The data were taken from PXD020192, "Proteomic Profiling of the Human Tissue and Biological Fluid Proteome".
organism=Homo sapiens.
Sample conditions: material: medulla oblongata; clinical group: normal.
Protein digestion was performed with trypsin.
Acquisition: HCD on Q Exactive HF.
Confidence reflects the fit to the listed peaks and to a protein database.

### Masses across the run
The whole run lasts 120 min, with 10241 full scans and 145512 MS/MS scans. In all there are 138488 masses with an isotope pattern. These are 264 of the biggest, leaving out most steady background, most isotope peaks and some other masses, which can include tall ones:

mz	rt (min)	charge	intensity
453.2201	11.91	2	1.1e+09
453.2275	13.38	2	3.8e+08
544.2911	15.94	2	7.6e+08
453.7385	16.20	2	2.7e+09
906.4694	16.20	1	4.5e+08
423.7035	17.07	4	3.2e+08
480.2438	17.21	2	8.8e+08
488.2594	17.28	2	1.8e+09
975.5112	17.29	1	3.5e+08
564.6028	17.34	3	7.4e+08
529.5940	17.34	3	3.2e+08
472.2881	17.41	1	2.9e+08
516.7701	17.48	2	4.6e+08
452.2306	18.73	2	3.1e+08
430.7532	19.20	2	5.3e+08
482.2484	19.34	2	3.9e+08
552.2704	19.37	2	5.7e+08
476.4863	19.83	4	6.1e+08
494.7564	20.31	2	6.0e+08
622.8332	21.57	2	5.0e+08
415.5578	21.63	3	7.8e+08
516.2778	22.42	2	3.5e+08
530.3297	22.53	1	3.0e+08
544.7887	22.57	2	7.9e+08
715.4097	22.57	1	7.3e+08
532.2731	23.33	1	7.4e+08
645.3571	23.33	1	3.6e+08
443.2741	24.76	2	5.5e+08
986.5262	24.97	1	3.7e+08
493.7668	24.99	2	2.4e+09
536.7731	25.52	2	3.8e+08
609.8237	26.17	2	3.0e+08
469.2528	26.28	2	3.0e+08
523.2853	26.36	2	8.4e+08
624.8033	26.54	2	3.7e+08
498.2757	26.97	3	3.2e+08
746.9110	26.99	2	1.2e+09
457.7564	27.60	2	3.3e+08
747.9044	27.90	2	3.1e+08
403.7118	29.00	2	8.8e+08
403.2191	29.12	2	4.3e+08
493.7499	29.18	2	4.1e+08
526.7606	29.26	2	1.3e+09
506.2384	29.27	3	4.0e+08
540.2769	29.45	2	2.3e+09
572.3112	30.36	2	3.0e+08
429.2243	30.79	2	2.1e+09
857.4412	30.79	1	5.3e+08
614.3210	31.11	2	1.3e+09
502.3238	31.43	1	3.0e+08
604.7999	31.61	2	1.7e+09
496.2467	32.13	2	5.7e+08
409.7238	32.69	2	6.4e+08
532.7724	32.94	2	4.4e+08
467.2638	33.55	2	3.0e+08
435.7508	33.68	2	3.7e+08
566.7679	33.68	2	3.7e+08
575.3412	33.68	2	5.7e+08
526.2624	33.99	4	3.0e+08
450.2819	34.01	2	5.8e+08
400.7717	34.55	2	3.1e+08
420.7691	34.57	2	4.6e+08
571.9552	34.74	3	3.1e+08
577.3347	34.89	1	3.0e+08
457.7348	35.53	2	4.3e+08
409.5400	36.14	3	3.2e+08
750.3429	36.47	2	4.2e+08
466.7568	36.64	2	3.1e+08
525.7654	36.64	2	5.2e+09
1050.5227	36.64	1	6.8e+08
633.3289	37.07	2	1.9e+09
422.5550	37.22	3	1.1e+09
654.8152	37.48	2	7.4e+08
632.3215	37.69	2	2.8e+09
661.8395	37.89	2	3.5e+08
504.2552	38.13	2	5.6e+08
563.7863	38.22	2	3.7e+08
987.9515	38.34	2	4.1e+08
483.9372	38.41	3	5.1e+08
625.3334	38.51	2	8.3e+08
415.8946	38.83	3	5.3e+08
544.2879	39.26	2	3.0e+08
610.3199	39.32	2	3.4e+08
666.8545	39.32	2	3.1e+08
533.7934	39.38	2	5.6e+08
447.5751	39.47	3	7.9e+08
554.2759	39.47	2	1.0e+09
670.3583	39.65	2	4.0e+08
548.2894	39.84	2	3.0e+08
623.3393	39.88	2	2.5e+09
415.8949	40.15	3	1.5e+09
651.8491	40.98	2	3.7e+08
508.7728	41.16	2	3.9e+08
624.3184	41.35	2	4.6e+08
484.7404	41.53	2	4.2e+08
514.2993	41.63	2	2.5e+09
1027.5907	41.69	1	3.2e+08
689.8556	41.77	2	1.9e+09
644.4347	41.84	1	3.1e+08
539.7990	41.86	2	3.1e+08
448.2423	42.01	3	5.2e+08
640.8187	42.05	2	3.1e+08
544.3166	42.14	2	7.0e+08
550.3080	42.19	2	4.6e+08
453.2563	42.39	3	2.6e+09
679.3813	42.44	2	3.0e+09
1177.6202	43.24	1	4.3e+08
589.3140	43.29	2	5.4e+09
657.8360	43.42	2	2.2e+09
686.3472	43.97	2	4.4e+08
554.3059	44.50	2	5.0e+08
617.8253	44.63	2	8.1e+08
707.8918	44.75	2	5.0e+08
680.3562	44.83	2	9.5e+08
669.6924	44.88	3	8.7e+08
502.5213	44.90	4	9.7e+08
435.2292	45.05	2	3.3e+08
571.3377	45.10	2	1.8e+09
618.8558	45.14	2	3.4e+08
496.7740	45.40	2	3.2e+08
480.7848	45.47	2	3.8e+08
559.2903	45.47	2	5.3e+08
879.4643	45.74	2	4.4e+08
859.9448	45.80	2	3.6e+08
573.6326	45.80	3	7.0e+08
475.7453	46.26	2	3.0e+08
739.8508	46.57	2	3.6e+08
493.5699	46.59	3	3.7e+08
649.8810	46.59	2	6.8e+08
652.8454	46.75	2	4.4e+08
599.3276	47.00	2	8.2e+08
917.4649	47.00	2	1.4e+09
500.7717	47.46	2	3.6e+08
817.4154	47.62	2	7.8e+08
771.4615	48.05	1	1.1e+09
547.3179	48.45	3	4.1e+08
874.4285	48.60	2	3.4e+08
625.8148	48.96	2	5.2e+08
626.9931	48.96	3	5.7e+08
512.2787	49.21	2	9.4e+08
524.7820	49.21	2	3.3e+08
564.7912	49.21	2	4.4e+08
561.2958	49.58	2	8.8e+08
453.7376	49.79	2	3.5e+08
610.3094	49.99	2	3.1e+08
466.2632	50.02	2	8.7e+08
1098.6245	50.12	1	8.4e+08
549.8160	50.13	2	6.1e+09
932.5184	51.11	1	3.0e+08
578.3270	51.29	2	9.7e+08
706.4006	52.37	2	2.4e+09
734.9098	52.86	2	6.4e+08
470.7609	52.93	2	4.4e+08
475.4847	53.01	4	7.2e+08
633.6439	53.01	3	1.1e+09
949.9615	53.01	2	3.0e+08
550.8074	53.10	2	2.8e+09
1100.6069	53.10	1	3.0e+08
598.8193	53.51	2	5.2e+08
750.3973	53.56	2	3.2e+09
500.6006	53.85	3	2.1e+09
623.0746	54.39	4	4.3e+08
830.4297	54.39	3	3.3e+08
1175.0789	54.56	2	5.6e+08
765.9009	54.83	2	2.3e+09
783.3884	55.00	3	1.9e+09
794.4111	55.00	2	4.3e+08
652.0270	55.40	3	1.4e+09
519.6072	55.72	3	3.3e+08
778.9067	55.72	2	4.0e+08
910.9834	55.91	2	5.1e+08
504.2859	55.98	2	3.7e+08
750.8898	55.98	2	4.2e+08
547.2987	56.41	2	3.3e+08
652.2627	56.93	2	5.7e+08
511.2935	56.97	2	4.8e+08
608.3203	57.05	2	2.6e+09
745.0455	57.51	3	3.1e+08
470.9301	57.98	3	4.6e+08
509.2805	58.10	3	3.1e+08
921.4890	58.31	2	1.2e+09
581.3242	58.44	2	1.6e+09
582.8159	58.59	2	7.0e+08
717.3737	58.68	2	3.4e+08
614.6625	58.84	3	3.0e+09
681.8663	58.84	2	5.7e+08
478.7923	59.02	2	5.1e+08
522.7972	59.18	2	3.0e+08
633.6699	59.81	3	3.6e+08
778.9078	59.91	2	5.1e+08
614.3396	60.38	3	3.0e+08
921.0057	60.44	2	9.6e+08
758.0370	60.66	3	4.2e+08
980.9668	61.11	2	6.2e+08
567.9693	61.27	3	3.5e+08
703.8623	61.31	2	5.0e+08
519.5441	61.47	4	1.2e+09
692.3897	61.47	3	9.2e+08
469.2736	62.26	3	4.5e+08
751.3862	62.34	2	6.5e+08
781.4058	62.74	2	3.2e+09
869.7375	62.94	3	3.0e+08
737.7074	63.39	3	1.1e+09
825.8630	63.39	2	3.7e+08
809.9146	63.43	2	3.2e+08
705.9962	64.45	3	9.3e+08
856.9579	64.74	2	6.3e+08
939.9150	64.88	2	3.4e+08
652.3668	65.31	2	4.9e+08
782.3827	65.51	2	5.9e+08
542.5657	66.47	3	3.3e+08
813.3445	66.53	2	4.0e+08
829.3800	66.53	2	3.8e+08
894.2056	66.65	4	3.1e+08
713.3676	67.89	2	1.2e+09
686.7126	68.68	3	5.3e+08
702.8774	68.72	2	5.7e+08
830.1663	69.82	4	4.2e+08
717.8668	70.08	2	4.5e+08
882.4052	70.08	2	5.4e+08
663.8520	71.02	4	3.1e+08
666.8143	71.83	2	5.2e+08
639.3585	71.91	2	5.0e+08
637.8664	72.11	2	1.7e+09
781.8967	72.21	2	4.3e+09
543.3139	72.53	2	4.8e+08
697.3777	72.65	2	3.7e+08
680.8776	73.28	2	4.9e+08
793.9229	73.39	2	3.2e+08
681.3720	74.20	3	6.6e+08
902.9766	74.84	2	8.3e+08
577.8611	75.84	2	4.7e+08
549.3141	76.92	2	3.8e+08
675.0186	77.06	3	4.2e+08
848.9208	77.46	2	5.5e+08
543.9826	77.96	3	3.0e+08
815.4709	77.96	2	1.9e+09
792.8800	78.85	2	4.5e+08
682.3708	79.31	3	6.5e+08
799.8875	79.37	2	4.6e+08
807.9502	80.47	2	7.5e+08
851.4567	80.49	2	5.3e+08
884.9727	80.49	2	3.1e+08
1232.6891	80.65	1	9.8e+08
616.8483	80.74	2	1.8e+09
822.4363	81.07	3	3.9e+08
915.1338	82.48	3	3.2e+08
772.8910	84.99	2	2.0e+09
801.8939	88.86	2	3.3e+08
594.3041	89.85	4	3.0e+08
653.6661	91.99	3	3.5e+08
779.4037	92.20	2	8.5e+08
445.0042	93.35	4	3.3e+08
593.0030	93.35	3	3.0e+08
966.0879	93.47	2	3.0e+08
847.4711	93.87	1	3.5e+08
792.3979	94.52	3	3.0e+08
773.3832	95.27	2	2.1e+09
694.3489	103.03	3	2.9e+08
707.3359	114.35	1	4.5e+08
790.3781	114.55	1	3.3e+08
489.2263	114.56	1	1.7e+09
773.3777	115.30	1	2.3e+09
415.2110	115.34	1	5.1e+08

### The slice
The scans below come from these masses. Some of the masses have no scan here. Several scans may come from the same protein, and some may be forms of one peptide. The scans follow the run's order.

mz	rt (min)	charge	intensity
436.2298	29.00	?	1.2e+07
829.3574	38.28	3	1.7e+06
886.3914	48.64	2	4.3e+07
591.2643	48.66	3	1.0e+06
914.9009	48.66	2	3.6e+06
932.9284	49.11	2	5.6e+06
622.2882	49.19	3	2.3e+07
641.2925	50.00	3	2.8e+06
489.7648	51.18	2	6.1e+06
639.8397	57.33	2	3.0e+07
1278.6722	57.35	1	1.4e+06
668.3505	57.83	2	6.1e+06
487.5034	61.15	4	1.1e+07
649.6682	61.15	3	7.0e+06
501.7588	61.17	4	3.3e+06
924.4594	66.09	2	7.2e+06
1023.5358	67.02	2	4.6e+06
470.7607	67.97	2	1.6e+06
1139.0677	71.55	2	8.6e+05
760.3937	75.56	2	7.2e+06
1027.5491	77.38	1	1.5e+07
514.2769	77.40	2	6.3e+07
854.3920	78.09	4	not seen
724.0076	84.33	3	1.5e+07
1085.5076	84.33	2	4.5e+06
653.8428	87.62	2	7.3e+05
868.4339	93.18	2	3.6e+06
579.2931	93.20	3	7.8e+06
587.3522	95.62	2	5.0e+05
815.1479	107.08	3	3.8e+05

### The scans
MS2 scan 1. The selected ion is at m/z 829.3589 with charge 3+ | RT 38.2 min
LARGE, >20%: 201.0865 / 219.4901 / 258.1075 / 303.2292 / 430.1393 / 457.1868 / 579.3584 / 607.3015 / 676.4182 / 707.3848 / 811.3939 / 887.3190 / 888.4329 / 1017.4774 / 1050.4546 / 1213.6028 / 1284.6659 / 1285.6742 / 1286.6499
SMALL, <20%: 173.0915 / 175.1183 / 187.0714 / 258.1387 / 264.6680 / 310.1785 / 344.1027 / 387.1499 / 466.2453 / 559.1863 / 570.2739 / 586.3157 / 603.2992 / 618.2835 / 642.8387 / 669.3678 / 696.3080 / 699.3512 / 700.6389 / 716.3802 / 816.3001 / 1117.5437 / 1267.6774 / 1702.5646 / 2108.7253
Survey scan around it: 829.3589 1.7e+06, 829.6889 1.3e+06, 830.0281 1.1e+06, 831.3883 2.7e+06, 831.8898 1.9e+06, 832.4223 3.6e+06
Fragment assignments: y1 +R 175.12, y3 +YQ 466.25, y4 +H 603.30, y5 +I 716.38, y7 +GD 888.43, y8 +E 1017.48, y10 +PV 1213.60, y10^2 607.30, y19^2 1050.45, b2 +AE 201.09, b3 +G 258.11, b4 +E 387.15, y5-NH3 699.35, a2 173.09, int(PC[+57.0215]GD) 430.14
Assignment: AEGEPC[+57.0215]GDEGAEAPVEGDIHYQR
Confidence in the match: 0.90
Source protein: Vesicular inhibitory amino acid transporter (SLC32A1, Q9H598)

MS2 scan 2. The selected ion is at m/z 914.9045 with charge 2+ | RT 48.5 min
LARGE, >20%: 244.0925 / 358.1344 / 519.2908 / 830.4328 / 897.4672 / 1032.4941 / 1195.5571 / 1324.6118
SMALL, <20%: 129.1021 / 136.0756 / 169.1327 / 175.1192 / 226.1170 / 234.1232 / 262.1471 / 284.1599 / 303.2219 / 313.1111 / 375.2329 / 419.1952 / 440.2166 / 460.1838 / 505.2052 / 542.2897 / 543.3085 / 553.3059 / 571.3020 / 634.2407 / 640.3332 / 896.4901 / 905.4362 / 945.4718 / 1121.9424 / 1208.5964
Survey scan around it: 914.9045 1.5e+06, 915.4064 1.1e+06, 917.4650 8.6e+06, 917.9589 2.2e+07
Fragment assignments: y1 +R 175.12, y2 +S 262.15, y3 +I 375.23, y5 +GS 519.29, y8 +PVD 830.43, y9 +D 945.47, y10 +S 1032.49, y11 +Y 1195.56, y12 +E 1324.61, b2 +[+57.0215]-AD 244.09, b3 +N 358.13, b4 +F 505.21, b5 +E 634.24, imm(Y) 136.08
Assignment: [+57.0215]-ADNFEYSDPVDGSISR
Confidence in the match: 0.70
Source protein: Phosphoglucomutase-1 (PGM1, P36871), if the peptide is right

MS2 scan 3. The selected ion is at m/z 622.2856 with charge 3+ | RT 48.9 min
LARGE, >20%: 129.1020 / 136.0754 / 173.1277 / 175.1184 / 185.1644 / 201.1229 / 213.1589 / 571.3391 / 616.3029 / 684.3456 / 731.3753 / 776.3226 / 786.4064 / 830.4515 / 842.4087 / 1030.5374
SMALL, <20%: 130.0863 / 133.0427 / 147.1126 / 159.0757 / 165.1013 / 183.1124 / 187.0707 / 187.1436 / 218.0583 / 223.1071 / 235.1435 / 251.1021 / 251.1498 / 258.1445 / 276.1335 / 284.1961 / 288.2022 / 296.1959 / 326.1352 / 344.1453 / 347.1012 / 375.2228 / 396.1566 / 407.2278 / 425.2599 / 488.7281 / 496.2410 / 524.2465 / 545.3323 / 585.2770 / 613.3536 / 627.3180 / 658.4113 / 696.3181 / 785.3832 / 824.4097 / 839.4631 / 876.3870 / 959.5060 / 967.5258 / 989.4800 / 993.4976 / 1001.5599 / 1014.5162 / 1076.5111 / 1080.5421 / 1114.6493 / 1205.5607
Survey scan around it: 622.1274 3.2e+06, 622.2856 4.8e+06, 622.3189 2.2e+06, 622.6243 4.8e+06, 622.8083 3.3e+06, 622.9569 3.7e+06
Fragment assignments: y1 +R 175.12, y2 +I 288.20, y3 +H 425.26, y5 +SD 627.32, y6 +G 684.35, y7 +T 785.38, y8 +G 842.41, y9 +F 989.48, y10 +S 1076.51, y11 +E 1205.56, y13^2 +GE 696.32, y14^2 +C[+57.0215] 776.32, b2 +LS 201.12, b8 876.39, y8-H2O 824.41, b2-H2O 183.11, b3-H2O 296.20, a2 173.13, int(C[+57.0215]GE) 347.10, imm(C(cam)) 133.04
Assignment: LSLC[+57.0215]GEESFGTGSDHIR
Confidence in the match: 0.99
Source protein: Phosphoglucomutase-1 (PGM1, P36871)

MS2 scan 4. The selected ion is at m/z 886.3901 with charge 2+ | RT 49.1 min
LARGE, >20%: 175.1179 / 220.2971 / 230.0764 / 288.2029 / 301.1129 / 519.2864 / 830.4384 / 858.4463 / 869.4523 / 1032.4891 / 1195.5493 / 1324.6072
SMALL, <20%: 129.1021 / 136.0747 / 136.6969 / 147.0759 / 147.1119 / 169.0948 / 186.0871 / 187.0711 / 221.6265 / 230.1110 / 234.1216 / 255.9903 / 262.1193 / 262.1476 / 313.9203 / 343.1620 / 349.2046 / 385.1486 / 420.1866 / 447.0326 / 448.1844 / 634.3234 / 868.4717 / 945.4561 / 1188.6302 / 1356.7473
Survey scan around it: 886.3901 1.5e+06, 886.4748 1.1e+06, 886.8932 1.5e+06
Fragment assignments: y1 +R 175.12, y2 +S 262.15, y5 +GSI 519.29, y6 +D 634.32, y8 +PV 830.44, y9 +D 945.46, y10 +S 1032.49, y11 +Y 1195.55, y12 +E 1324.61, b2 +AD 187.07, b3 +N 301.11, b4 +F 448.18, a4 420.19, int(DN) 230.08, int(NF-CO) 234.12, int(NF) 262.12, imm(Y) 136.07
Assignment: ADNFEYSDPVDGSISR
Confidence in the match: 0.99
Source protein: Phosphoglucomutase-1 (PGM1, P36871)

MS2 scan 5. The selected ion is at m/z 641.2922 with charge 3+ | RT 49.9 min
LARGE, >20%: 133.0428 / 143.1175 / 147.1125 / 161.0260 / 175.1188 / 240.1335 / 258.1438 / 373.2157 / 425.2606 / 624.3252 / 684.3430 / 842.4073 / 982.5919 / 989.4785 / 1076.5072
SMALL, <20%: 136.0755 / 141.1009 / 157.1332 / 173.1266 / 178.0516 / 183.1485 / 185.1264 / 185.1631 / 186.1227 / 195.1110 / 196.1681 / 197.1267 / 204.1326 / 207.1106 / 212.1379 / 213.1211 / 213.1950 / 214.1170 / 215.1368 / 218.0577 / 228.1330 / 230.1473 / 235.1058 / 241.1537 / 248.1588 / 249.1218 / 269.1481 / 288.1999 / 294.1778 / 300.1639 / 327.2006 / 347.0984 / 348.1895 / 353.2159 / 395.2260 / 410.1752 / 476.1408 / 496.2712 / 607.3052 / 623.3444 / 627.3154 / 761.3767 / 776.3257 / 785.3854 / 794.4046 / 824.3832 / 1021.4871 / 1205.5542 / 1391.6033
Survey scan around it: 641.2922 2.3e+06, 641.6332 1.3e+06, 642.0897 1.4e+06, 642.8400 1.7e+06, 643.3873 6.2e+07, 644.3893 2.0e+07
Against scan 3, the neutral mass is about 57.02 Da heavier. Recurring here: scan 3's y5, y6, y7, y8, y9, y10, y11 and y14^2. Shifted by that mass: that scan's b2 to 258.14.
Fragment assignments: y1 +R 175.12, y2 +I 288.20, y3 +H 425.26, y5 +SD 627.32, y6 +G 684.34, y7 +T 785.39, y8 +G 842.41, y9 +F 989.48, y10 +S 1076.51, y11 +E 1205.55, y13 +GE 1391.60, y14^2 +C[+57.0215] 776.33, b2 +[+57.0215]-LS 258.14, b2-H2O 240.13, b3-H2O 353.22, a1 143.12, a2 230.15, int(SF-CO) 207.11, int(C[+57.0215]G) 218.06, int(SF) 235.11, int(C[+57.0215]GE) 347.10, int(C[+57.0215]GEE) 476.14, imm(C(cam)) 133.04
Assignment: [+57.0215]-LSLC[+57.0215]GEESFGTGSDHIR
Confidence in the match: 0.70
Source protein: Phosphoglucomutase-1 (PGM1, P36871), if the peptide is right

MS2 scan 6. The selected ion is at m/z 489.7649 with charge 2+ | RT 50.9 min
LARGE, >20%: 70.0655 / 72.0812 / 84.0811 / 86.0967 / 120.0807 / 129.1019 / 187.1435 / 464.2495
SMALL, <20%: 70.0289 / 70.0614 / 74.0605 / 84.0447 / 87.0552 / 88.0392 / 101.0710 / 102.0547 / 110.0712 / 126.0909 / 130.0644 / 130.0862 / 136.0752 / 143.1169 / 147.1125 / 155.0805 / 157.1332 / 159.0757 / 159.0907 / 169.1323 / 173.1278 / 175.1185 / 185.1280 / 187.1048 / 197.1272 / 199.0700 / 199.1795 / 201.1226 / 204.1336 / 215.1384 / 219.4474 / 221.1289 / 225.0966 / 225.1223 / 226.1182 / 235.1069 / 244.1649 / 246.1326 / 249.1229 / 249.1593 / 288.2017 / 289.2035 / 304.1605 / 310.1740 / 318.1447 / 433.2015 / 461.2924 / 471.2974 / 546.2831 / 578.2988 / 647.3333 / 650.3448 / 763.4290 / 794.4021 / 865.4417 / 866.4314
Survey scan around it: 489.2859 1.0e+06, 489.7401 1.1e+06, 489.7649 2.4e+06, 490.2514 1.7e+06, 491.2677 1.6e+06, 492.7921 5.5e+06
Fragment assignments: y1 +R 175.12, y2 +E 304.16, y3 +E 433.20, y4 +L 546.28, y5 +T 647.33, y6 +F 794.40, y7 +A 865.44, b2 +LA 185.13, a2 157.13, imm(T) 74.06, imm(E-H2O) 84.04, imm(L/I) 86.10, imm(E) 102.05, imm(F) 120.08
Assignment: LAFTLEER
Confidence in the match: 0.95
Source protein: NADP-dependent malic enzyme (ME1, P48163)

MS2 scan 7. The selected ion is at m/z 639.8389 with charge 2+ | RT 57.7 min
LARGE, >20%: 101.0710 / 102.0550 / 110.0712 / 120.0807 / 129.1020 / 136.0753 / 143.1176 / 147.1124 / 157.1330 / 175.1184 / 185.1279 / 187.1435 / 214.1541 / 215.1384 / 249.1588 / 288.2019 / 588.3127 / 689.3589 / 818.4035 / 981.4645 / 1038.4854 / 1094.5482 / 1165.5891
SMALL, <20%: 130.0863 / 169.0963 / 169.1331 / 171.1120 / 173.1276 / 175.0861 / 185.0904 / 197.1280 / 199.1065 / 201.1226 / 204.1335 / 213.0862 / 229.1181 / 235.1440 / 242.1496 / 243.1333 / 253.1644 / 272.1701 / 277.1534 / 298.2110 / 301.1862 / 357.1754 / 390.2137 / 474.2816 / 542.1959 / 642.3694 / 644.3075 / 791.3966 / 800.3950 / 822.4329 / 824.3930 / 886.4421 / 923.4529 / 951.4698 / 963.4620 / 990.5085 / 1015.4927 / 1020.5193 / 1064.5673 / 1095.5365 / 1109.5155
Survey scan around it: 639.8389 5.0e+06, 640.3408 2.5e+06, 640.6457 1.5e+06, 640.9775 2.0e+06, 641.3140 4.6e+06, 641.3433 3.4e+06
Fragment assignments: y1 +K 147.11, y3 +GW 390.21, y5 +PT 588.31, y6 +T 689.36, y7 +E 818.40, y8 +Y 981.46, y9 +L 1094.55, y10 +A 1165.59, b2 +IA 185.13, b3 +L 298.21, y1-H2O 129.10, y1-NH3 130.09, y7-H2O 800.40, y8-H2O 963.46, a2 157.13, int(TP-CO) 171.11, int(TP) 199.11, int(LY-CO) 249.16, int(LY) 277.15, int(TPTG) 357.18, imm(E) 102.06, imm(Y) 136.08
Assignment: IALYETPTGWK
Confidence in the match: 0.99
Source protein: Phosphoglucomutase-1 (PGM1, P36871)

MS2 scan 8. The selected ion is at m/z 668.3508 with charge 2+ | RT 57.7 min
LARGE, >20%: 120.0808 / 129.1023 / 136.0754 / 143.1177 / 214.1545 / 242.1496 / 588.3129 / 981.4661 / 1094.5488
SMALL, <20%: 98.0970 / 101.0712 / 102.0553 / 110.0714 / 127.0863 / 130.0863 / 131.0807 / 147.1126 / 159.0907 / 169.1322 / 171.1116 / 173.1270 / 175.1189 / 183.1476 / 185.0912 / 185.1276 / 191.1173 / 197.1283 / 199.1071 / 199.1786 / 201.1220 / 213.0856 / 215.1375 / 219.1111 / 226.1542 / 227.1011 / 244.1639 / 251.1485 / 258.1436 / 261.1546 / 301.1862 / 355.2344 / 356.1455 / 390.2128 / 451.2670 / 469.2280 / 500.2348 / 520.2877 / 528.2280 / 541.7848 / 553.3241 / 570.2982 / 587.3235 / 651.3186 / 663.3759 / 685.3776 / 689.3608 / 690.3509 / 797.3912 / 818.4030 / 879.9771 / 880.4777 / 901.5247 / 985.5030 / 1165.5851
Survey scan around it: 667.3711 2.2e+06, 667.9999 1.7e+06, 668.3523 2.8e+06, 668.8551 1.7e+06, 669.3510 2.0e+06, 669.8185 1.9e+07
Against scan 7, the neutral mass is about 57.02 Da heavier. Shared peaks include that scan's y1, y3, y5, y6, y7, y8, y9 and y10. Shifted by that mass: that scan's b2 to 242.15, b3 to 355.23.
Fragment assignments: y1 +K 147.11, y3 +GW 390.21, y5 +PT 588.31, y6 +T 689.36, y7 +E 818.40, y8 +Y 981.47, y9 +L 1094.55, y10 +A 1165.59, b1 +[+57.0215]-I 171.11, b2 +A 242.15, b3 +L 355.23, y1-H2O 129.10, y1-NH3 130.09, y5-H2O 570.30, b9-H2O 985.50, a1 143.12, a2 214.15, int(AL) 185.13, int(TP) 199.11, imm(E) 102.06, imm(Y) 136.08, imm(W) 159.09
Assignment: [+57.0215]-IALYETPTGWK
Confidence in the match: 0.80
Source protein: Phosphoglucomutase-1 (PGM1, P36871), if the peptide is right

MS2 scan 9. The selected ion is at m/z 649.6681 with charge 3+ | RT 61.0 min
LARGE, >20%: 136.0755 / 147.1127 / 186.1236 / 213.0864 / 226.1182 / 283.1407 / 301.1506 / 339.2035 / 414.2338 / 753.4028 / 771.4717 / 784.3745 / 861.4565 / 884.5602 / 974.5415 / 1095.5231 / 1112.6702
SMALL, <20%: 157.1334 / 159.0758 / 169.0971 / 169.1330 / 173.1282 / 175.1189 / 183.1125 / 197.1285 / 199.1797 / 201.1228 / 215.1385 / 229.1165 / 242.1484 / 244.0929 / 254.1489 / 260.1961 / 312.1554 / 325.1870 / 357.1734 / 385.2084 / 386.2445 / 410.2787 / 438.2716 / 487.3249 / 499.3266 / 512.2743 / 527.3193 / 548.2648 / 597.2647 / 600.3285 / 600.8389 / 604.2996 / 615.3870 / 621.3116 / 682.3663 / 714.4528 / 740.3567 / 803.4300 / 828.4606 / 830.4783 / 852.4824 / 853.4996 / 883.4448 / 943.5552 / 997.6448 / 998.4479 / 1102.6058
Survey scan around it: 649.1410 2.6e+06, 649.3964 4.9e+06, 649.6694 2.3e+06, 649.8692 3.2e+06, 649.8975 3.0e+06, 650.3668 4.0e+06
Fragment assignments: y1 +R 175.12, y5 621.31, y6 +Y 784.37, y7 +V 883.44, y9 +PD 1095.52, y9^2 548.26, b7 682.37, b8 +A 753.40, imm(Y) 136.08
Assignment: GFGHIGIAVPDVYSAC[+57.0215]KR
Confidence in the match: 0.90
Source protein: Lactoylglutathione lyase (GLO1, Q04760)

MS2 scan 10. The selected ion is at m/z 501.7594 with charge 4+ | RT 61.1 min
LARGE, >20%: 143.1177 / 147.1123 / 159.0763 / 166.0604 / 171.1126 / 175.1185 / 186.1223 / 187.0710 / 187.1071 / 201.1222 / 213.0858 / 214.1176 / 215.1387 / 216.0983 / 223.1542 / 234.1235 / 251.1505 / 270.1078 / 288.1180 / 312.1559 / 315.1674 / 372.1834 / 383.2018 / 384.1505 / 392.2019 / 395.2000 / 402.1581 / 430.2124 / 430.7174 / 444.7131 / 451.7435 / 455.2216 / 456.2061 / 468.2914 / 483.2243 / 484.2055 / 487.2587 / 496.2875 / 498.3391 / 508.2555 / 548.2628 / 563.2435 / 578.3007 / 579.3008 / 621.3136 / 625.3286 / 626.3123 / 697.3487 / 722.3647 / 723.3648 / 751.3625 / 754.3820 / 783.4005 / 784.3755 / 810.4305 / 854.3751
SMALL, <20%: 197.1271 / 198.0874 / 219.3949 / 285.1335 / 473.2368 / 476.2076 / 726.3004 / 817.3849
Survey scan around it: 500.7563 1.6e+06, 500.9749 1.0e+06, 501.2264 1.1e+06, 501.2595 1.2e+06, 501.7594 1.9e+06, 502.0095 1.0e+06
Fragment assignments: y1 +R 175.12, y5 621.31, y6 +Y 784.38, y9^2 +PDV 548.26, b4 456.21, b6 +IG 626.31, b8 +IA 810.43, a2 234.12
Assignment: [+57.0215]-GFGHIGIAVPDVYSAC[+57.0215]KR
Confidence in the match: 0.30
Not ruled out: GFGH[+57.0215]IGIAVPDVYSAC[+57.0215]KR (0.05)
Source protein: Lactoylglutathione lyase (GLO1, Q04760), if the peptide is right

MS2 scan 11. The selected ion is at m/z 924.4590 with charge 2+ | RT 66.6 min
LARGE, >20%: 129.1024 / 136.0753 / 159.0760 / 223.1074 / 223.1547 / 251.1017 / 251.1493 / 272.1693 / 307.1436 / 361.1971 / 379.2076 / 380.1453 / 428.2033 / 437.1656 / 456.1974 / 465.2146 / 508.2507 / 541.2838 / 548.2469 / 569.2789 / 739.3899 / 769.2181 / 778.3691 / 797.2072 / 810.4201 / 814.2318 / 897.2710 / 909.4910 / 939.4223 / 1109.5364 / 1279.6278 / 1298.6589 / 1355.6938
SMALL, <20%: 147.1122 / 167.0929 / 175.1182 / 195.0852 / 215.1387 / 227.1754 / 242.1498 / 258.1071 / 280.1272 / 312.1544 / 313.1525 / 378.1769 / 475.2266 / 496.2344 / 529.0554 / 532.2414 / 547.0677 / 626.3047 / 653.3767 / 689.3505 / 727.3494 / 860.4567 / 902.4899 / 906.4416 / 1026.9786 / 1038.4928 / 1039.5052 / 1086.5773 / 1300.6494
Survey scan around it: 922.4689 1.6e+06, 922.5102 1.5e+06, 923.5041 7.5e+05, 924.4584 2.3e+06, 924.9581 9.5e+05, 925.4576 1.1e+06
Fragment assignments: y1 +K 147.11, y2 +C[+57.0215] 307.14, y3 +A 378.18, y4 +S 465.21, y6 +VY 727.35, y8 +PD 939.42, y9 +V 1038.49, y10 +A 1109.54, y12 +GI 1279.63, b4 456.20, b5 +I 569.28, b6 +G 626.30, b7 +I 739.39, b8 +A 810.42, b9 +V 909.49, y1-H2O 129.10, a4 428.20, a5 541.28, int(GIA) 242.15, int(VPD) 312.15, imm(Y) 136.08, y9 iso1 1039.51
Assignment: GFGH[+57.0215]IGIAVPDVYSAC[+57.0215]K
Confidence in the match: 0.40
Not ruled out: [+57.0215]-GFGHIGIAVPDVYSAC[+57.0215]K (0.25)
Source protein: Lactoylglutathione lyase (GLO1, Q04760), if the peptide is right

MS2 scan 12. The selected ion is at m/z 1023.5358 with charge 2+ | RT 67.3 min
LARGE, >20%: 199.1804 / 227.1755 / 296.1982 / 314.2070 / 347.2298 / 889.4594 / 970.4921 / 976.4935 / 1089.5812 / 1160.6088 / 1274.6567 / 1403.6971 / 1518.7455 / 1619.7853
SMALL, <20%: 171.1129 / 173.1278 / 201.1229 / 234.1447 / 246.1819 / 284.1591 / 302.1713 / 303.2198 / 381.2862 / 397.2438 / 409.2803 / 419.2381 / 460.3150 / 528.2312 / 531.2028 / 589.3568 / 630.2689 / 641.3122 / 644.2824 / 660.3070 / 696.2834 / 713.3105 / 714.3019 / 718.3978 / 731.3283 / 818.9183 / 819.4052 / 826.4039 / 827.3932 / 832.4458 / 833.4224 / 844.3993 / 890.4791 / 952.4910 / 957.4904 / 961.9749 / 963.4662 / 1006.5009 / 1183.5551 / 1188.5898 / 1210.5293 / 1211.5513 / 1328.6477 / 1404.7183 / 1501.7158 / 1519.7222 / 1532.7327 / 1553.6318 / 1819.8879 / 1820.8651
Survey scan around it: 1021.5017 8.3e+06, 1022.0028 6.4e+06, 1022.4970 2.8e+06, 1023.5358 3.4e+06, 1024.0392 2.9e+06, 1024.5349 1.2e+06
Fragment assignments: y2 +VK 246.18, y3 +T 347.23, y4 +L 460.32, y5 +E 589.36, y6 +E 718.40, y7 +N 832.45, y8 +G 889.46, y9 +S 976.49, y10 +L 1089.58, y11 +A 1160.61, y12 +N 1274.66, y13 +E 1403.70, y14 +D 1518.75, y15 +T 1619.79, y17 +SL 1819.89, b2 +LI 227.18, b3 +S 314.21, b9 957.49, y14-NH3 1501.72, b3-H2O 296.20, b4-H2O 409.28, a2 199.18, int(IS-CO) 173.13, int(IS) 201.12, int(SLT-H2O) 284.16, int(SLT) 302.17
Assignment: LISLTDENALSGNEELTVK
Confidence in the match: 0.99
Source protein: Endoplasmin (HSP90B1, P14625)

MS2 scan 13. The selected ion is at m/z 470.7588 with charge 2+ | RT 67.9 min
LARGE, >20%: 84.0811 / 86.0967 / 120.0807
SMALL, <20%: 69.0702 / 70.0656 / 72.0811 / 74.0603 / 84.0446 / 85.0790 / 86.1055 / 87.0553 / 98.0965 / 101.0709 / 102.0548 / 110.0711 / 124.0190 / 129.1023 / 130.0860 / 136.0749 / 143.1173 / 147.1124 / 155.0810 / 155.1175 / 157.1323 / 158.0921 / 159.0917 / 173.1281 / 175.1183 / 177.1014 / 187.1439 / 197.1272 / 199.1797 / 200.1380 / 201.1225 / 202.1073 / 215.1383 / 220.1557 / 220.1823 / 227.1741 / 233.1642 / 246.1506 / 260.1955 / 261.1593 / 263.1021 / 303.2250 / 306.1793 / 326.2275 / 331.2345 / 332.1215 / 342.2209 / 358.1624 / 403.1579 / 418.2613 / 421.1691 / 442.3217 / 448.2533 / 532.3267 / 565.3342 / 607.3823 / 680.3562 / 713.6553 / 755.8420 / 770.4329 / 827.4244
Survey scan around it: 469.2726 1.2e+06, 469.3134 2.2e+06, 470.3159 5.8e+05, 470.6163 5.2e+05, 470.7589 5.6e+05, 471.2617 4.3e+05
Fragment assignments: y1 +K 147.11, y2 +L 260.20, y3 +A 331.23, y4 +S 418.26, y5 +F 565.33, y6 +D 680.36, y7 +F 827.42, b2 +IF 261.16, y1-H2O 129.10, y1-NH3 130.09, y4-NH3^2 201.12, a2 233.16, int(FD) 263.10, int(DFSA) 421.17, imm(K-NH3) 84.08, imm(L/I) 86.10, imm(F) 120.08
Assignment: IFDFSALK
Confidence in the match: 0.99
Source protein: Phosphoglucomutase-1 (PGM1, P36871)

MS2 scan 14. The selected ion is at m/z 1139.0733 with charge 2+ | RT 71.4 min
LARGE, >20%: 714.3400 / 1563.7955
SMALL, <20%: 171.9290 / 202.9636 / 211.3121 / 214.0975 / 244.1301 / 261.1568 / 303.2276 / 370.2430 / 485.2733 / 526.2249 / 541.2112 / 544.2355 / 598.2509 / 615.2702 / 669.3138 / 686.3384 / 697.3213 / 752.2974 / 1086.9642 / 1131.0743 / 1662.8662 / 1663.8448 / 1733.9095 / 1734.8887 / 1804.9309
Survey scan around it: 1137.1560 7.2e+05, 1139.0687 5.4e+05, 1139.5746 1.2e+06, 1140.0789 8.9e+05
Fragment assignments: y12 1563.80, y13 +V 1662.87, y14 +A 1733.91, b4 544.24, b5 +A 615.27, b6 +V 714.34, b4-H2O 526.22, b5-NH3 598.25, b6-NH3 697.32
Assignment: [+42.0106]-ESREAVEKEFEPLLNWMK
Confidence in the match: 0.35
Source protein: Endoplasmin (HSP90B1, P14625), if the peptide is right

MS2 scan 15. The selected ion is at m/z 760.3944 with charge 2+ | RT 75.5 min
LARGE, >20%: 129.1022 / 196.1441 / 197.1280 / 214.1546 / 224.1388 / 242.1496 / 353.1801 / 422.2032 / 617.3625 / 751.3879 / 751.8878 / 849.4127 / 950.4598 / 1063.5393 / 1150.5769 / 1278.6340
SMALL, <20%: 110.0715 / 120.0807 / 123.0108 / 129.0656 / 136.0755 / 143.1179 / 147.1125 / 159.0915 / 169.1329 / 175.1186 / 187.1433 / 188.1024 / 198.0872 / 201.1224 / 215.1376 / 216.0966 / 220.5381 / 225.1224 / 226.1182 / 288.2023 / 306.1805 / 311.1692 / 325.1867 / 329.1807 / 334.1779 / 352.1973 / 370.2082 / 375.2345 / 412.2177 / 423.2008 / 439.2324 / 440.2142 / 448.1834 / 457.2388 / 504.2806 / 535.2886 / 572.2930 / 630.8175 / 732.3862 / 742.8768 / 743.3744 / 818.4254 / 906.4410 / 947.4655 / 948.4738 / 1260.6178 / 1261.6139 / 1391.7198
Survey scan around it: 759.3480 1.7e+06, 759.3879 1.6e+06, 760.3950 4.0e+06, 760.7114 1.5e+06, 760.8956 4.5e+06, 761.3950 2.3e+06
Fragment assignments: y1 +K 147.11, y3 +M[+15.9949]Q 422.20, y8 950.46, y9 +I 1063.54, y11 +SQ 1278.63, y12 +I 1391.72, b1 +[+57.0215]-A 129.07, b2 +I 242.15, b3 +S 329.18, b4 +Q 457.24, y1-H2O 129.10, y11-H2O 1260.62, y11-NH3 1261.61, y11-H2O^2 630.82, b2-H2O 224.14, b3-H2O 311.17, b4-H2O 439.23, b4-NH3 440.21, a2 214.15, precursor-H2O^2 751.39, int(SQ-CO) 188.10, int(SQ-H2O) 198.09, int(IS) 201.12, int(SQ) 216.10, precursor-H2O^2 iso1 751.89
Assignment: [+57.0215]-AISQILQESAM[+15.9949]QK
Confidence in the match: 0.65
Source protein: E3 ubiquitin-protein ligase LRSAM1 (LRSAM1, Q6UWE0), if the peptide is right

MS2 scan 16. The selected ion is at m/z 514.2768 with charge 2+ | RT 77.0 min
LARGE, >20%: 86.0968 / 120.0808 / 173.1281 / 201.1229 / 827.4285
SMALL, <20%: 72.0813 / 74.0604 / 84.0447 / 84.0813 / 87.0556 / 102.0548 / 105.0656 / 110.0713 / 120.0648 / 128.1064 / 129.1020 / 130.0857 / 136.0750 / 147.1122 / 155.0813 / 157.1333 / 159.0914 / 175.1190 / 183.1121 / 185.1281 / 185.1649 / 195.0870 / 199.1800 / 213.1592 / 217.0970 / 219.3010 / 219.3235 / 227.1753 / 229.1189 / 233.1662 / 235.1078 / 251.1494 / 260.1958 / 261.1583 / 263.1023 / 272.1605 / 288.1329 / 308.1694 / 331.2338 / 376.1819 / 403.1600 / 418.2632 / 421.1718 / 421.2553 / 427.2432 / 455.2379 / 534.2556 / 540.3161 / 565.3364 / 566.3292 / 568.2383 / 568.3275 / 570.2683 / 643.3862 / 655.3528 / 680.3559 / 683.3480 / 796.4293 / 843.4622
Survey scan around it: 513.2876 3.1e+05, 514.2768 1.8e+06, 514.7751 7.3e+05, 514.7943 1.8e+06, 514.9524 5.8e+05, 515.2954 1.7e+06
Relative to scan 13, this peptide measures about 87.04 Da heavier. Recurring here: scan 13's y1, y2, y3, y4, y5, y6 and y7.
Fragment assignments: y1 +K 147.11, y2 +L 260.20, y3 +A 331.23, y4 +S 418.26, y5 +F 565.34, y6 +D 680.36, y7 +F 827.43, b2 +SI 201.12, y1-H2O 129.10, y1-NH3 130.09, b2-H2O 183.11, a2 173.13, int(AL-CO) 157.13, int(AL) 185.13, int(FS-H2O) 217.10, int(IF-CO) 233.17, int(FS) 235.11, int(IF) 261.16, int(FD) 263.10, int(SAL) 272.16, int(DFSA) 421.17, imm(K-NH3) 84.08, imm(L/I) 86.10, imm(F) 120.08
Assignment: SIFDFSALK
Confidence in the match: 0.99
Source protein: Phosphoglucomutase-1 (PGM1, P36871)

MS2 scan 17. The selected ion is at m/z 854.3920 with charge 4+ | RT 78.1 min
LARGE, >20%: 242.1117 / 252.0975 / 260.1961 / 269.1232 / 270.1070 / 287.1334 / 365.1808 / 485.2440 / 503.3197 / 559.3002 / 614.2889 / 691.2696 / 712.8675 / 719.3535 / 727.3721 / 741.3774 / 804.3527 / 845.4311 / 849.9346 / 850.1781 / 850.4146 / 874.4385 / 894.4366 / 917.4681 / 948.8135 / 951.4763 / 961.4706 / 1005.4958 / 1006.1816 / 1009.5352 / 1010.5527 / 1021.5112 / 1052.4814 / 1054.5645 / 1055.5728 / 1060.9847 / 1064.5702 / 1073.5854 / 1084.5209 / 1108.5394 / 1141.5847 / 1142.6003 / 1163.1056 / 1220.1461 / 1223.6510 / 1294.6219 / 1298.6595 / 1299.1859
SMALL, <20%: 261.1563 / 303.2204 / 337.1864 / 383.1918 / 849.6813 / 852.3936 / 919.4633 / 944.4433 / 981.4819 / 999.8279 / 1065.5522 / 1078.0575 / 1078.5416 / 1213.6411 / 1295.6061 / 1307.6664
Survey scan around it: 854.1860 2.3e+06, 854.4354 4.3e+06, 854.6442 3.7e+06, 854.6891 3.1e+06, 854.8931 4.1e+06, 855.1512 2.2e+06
Fragment assignments: y2 +NK 261.16, y4 +SH 485.24, y5 +E 614.29, y6 +L 727.37, y7 +F 874.44, y8 +S 961.47, y9 +F 1108.54, y10 +W 1294.62, b6 691.27, b7 +I 804.35, b15^2 852.39, b20^2 1060.98, y8-NH3 944.44, b20-NH3^2 1052.48
Assignment: SAC[+57.0215]KEDIPSEKSEEITTGSAWFSFLESHNK
Confidence in the match: 0.90
Source protein: Astrocytic phosphoprotein PEA-15 (PEA15, Q15121)

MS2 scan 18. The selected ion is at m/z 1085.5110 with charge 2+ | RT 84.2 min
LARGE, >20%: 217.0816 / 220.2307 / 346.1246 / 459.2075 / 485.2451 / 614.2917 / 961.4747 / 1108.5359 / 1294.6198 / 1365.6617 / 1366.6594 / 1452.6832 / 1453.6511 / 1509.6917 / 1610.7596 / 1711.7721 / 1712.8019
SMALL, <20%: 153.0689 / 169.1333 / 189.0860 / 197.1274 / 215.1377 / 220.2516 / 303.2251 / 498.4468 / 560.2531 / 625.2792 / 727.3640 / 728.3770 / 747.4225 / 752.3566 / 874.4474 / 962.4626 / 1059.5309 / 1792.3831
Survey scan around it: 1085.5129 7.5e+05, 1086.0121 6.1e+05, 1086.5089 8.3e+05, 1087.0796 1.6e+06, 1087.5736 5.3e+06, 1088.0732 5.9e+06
Compared with scan 17, this peptide measures about 1244.53 Da lighter. The peaks in common include that scan's y4, y5, y6, y7, y8, y9 and y10.
Fragment assignments: y4 485.25, y5 +E 614.29, y6 +L 727.36, y7 +F 874.45, y8 +S 961.47, y9 +F 1108.54, y10 +W 1294.62, y11 +A 1365.66, y12 +S 1452.68, y13 +G 1509.69, y14 +T 1610.76, b2 +SE 217.08, b3 +E 346.12, b4 +I 459.21, b5 +T 560.25, a2 189.09, int(IT-H2O) 197.13, int(IT) 215.14, y11 iso1 1366.66
Assignment: SEEITTGSAWFSFLESHNK
Confidence in the match: 0.99
Source protein: Astrocytic phosphoprotein PEA-15 (PEA15, Q15121)

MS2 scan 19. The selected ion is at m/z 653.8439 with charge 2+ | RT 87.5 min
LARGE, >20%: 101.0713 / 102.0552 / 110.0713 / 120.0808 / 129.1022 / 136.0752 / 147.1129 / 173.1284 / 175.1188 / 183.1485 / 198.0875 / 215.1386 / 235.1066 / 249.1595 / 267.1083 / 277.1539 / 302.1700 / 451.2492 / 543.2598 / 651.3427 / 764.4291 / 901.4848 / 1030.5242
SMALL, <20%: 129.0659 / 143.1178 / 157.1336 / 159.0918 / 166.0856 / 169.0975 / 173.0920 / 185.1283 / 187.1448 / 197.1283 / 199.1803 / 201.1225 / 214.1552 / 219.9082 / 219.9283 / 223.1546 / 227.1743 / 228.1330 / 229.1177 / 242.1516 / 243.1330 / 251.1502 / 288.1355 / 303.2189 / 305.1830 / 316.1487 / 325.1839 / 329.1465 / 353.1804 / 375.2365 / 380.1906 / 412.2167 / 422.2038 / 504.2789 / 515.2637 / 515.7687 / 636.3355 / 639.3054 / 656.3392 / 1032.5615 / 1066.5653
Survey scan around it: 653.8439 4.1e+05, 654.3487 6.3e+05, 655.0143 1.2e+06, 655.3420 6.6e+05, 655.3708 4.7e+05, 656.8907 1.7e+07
Fragment assignments: y1 +R 175.12, y3 +IS 375.24, y4 +E 504.28, y5 +F 651.34, y6 +I 764.43, y7 +H 901.48, y7^2 451.25, y8 +E 1030.52, y8^2 515.77, b2 +YI 277.15, b4 +EH 543.26, b5 +I 656.34, a2 249.16, a4 515.26, int(IS-CO) 173.13, int(IS) 201.12, int(IE-CO) 215.14, int(HI-CO) 223.15, int(IE) 243.13, int(HI) 251.15, int(EH) 267.11, int(IEH) 380.19, imm(E) 102.06, imm(H) 110.07, imm(F) 120.08, imm(Y) 136.08
Assignment: YIEHIFEISR
Confidence in the match: 0.99
Source protein: Astrocytic phosphoprotein PEA-15 (PEA15, Q15121)

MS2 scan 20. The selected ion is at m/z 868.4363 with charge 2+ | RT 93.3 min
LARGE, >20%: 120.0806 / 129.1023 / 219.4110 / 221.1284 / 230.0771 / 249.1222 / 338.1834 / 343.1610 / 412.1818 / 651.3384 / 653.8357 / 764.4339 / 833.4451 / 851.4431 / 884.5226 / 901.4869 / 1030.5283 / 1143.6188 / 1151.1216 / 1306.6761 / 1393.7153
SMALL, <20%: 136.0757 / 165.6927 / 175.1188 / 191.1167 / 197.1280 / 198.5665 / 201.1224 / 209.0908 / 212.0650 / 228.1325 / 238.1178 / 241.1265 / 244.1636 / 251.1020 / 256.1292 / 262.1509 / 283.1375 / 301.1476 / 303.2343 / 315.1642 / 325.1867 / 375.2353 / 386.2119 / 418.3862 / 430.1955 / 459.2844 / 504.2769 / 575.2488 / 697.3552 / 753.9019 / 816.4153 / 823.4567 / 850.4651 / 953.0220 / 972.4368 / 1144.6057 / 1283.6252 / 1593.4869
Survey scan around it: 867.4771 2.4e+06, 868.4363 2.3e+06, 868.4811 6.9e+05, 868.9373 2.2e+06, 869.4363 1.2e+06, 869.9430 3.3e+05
Against scan 19, the neutral mass is about 429.18 Da heavier. Recurring here: scan 19's y1, y3, y4, y5, y6, y7 and y8. Shifted by that mass: scan 19's b4 to 972.44 (b8 here).
Fragment assignments: y1 +R 175.12, y2 +S 262.15, y3 +I 375.24, y4 +E 504.28, y5 +F 651.34, y6 +I 764.43, y7 +H 901.49, y8 +E 1030.53, y9 +I 1143.62, y10 +Y 1306.68, y10^2 653.84, y11 +S 1393.72, y11^2 697.36, y12^2 +L 753.90, b2 +DN 230.08, b3 +L 343.16, b4 +S 430.20, b8 972.44, b2-H2O 212.07, b4-H2O 412.18, b5-H2O 575.25, a3 315.16, int(LS) 201.12, int(NL) 228.13, int(SY) 251.10, imm(F) 120.08, imm(Y) 136.08
Assignment: DNLSYIEHIFEISR
Confidence in the match: 0.99
Source protein: Astrocytic phosphoprotein PEA-15 (PEA15, Q15121)

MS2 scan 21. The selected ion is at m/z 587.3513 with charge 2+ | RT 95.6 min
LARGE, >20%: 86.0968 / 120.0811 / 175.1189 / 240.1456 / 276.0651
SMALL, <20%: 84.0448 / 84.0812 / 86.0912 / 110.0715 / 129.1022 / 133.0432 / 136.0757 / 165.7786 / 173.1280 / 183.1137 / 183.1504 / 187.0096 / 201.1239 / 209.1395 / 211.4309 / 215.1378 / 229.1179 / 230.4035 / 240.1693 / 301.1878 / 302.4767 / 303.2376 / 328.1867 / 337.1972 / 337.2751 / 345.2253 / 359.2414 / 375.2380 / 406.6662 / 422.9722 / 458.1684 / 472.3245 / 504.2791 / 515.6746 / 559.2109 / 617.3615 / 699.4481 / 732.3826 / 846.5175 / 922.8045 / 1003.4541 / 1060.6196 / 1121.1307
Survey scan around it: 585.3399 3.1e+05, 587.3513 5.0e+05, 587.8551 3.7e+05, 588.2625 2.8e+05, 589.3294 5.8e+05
Fragment assignments: y1 +R 175.12, y3 +LA 359.24, y4 +I 472.32, y6 +NI 699.45, y7 +F 846.52, y9 +DV 1060.62, b2 +LD 229.12, b3 +V 328.19, a2 201.12, imm(L/I) 86.10, imm(F) 120.08
Assignment: LDVFNIILAR
Confidence in the match: 0.99
Source protein: Intermembrane lipid transfer protein VPS13C (VPS13C, Q709C8)

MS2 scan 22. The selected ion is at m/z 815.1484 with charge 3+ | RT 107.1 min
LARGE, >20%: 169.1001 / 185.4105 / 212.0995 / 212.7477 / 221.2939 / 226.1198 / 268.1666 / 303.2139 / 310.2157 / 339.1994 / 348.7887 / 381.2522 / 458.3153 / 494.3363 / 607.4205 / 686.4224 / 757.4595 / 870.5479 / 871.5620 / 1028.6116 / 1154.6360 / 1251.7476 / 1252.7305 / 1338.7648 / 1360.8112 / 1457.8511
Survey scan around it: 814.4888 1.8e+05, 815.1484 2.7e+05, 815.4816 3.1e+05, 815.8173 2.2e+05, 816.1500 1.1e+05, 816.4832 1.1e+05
Fragment assignments: y4 458.32, y6 +DL 686.42, y7 +A 757.46, y8 +I 870.55, y12 1251.75, b2 +AP 169.10, b3 +V 268.17, b4 +I 381.25, b5 +I 494.34, b6 +I 607.42, int(PQ) 226.12, int(PVI) 310.22
Assignment: APVIIIPQSSVSPNAVIADLGLIR
Confidence in the match: 0.90
Source protein: Intermembrane lipid transfer protein VPS13C (VPS13C, Q709C8)

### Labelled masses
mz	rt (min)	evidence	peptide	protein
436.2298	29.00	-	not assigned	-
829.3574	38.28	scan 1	AEGEPC[+57.0215]GDEGAEAPVEGDIHYQR	SLC32A1
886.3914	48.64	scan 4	ADNFEYSDPVDGSISR	PGM1
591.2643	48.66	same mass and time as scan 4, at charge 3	ADNFEYSDPVDGSISR	PGM1
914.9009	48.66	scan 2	[+57.0215]-ADNFEYSDPVDGSISR (uncertain)	PGM1, if the peptide is right
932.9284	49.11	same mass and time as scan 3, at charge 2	LSLC[+57.0215]GEESFGTGSDHIR	PGM1
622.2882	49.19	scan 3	LSLC[+57.0215]GEESFGTGSDHIR	PGM1
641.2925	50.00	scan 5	[+57.0215]-LSLC[+57.0215]GEESFGTGSDHIR (uncertain)	PGM1, if the peptide is right
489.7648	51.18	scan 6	LAFTLEER	ME1
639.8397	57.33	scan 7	IALYETPTGWK	PGM1
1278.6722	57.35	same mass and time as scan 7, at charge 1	IALYETPTGWK	PGM1
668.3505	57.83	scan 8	[+57.0215]-IALYETPTGWK (uncertain)	PGM1, if the peptide is right
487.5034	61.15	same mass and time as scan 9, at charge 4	GFGHIGIAVPDVYSAC[+57.0215]KR	GLO1
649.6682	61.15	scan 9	GFGHIGIAVPDVYSAC[+57.0215]KR	GLO1
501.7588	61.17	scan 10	[+57.0215]-GFGHIGIAVPDVYSAC[+57.0215]KR (only a guess)	GLO1, if the peptide is right
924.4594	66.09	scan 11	GFGH[+57.0215]IGIAVPDVYSAC[+57.0215]K (only a guess)	GLO1, if the peptide is right
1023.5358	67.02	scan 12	LISLTDENALSGNEELTVK	HSP90B1
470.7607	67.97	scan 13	IFDFSALK	PGM1
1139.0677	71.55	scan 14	[+42.0106]-ESREAVEKEFEPLLNWMK (only a guess)	HSP90B1, if the peptide is right
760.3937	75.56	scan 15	[+57.0215]-AISQILQESAM[+15.9949]QK (uncertain)	LRSAM1, if the peptide is right
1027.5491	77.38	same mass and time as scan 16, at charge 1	SIFDFSALK	PGM1
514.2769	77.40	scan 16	SIFDFSALK	PGM1
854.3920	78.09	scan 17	SAC[+57.0215]KEDIPSEKSEEITTGSAWFSFLESHNK	PEA15
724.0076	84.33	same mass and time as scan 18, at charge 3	SEEITTGSAWFSFLESHNK	PEA15
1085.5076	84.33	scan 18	SEEITTGSAWFSFLESHNK	PEA15
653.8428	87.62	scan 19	YIEHIFEISR	PEA15
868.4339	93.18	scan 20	DNLSYIEHIFEISR	PEA15
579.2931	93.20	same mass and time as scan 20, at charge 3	DNLSYIEHIFEISR	PEA15
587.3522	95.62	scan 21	LDVFNIILAR	VPS13C
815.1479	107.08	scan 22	APVIIIPQSSVSPNAVIADLGLIR	VPS13C

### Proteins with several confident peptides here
- Scans 3, 4, 7, 13 and 16: 5 peptides of Phosphoglucomutase-1 (PGM1, P36871). These scans cover residues 201-209, 350-360, 371-387 and 471-486 of its 562 residues. Scans 2, 5 and 8 may belong here too.
- Scans 17, 18, 19 and 20: 4 peptides of Astrocytic phosphoprotein PEA-15 (PEA15, Q15121). These scans cover residues 25-54 and 58-71 of its 130 residues.
- Scans 21 and 22: 2 peptides of Intermembrane lipid transfer protein VPS13C (VPS13C, Q709C8). These scans cover residues 436-445 and 1762-1785 of its 3753 residues.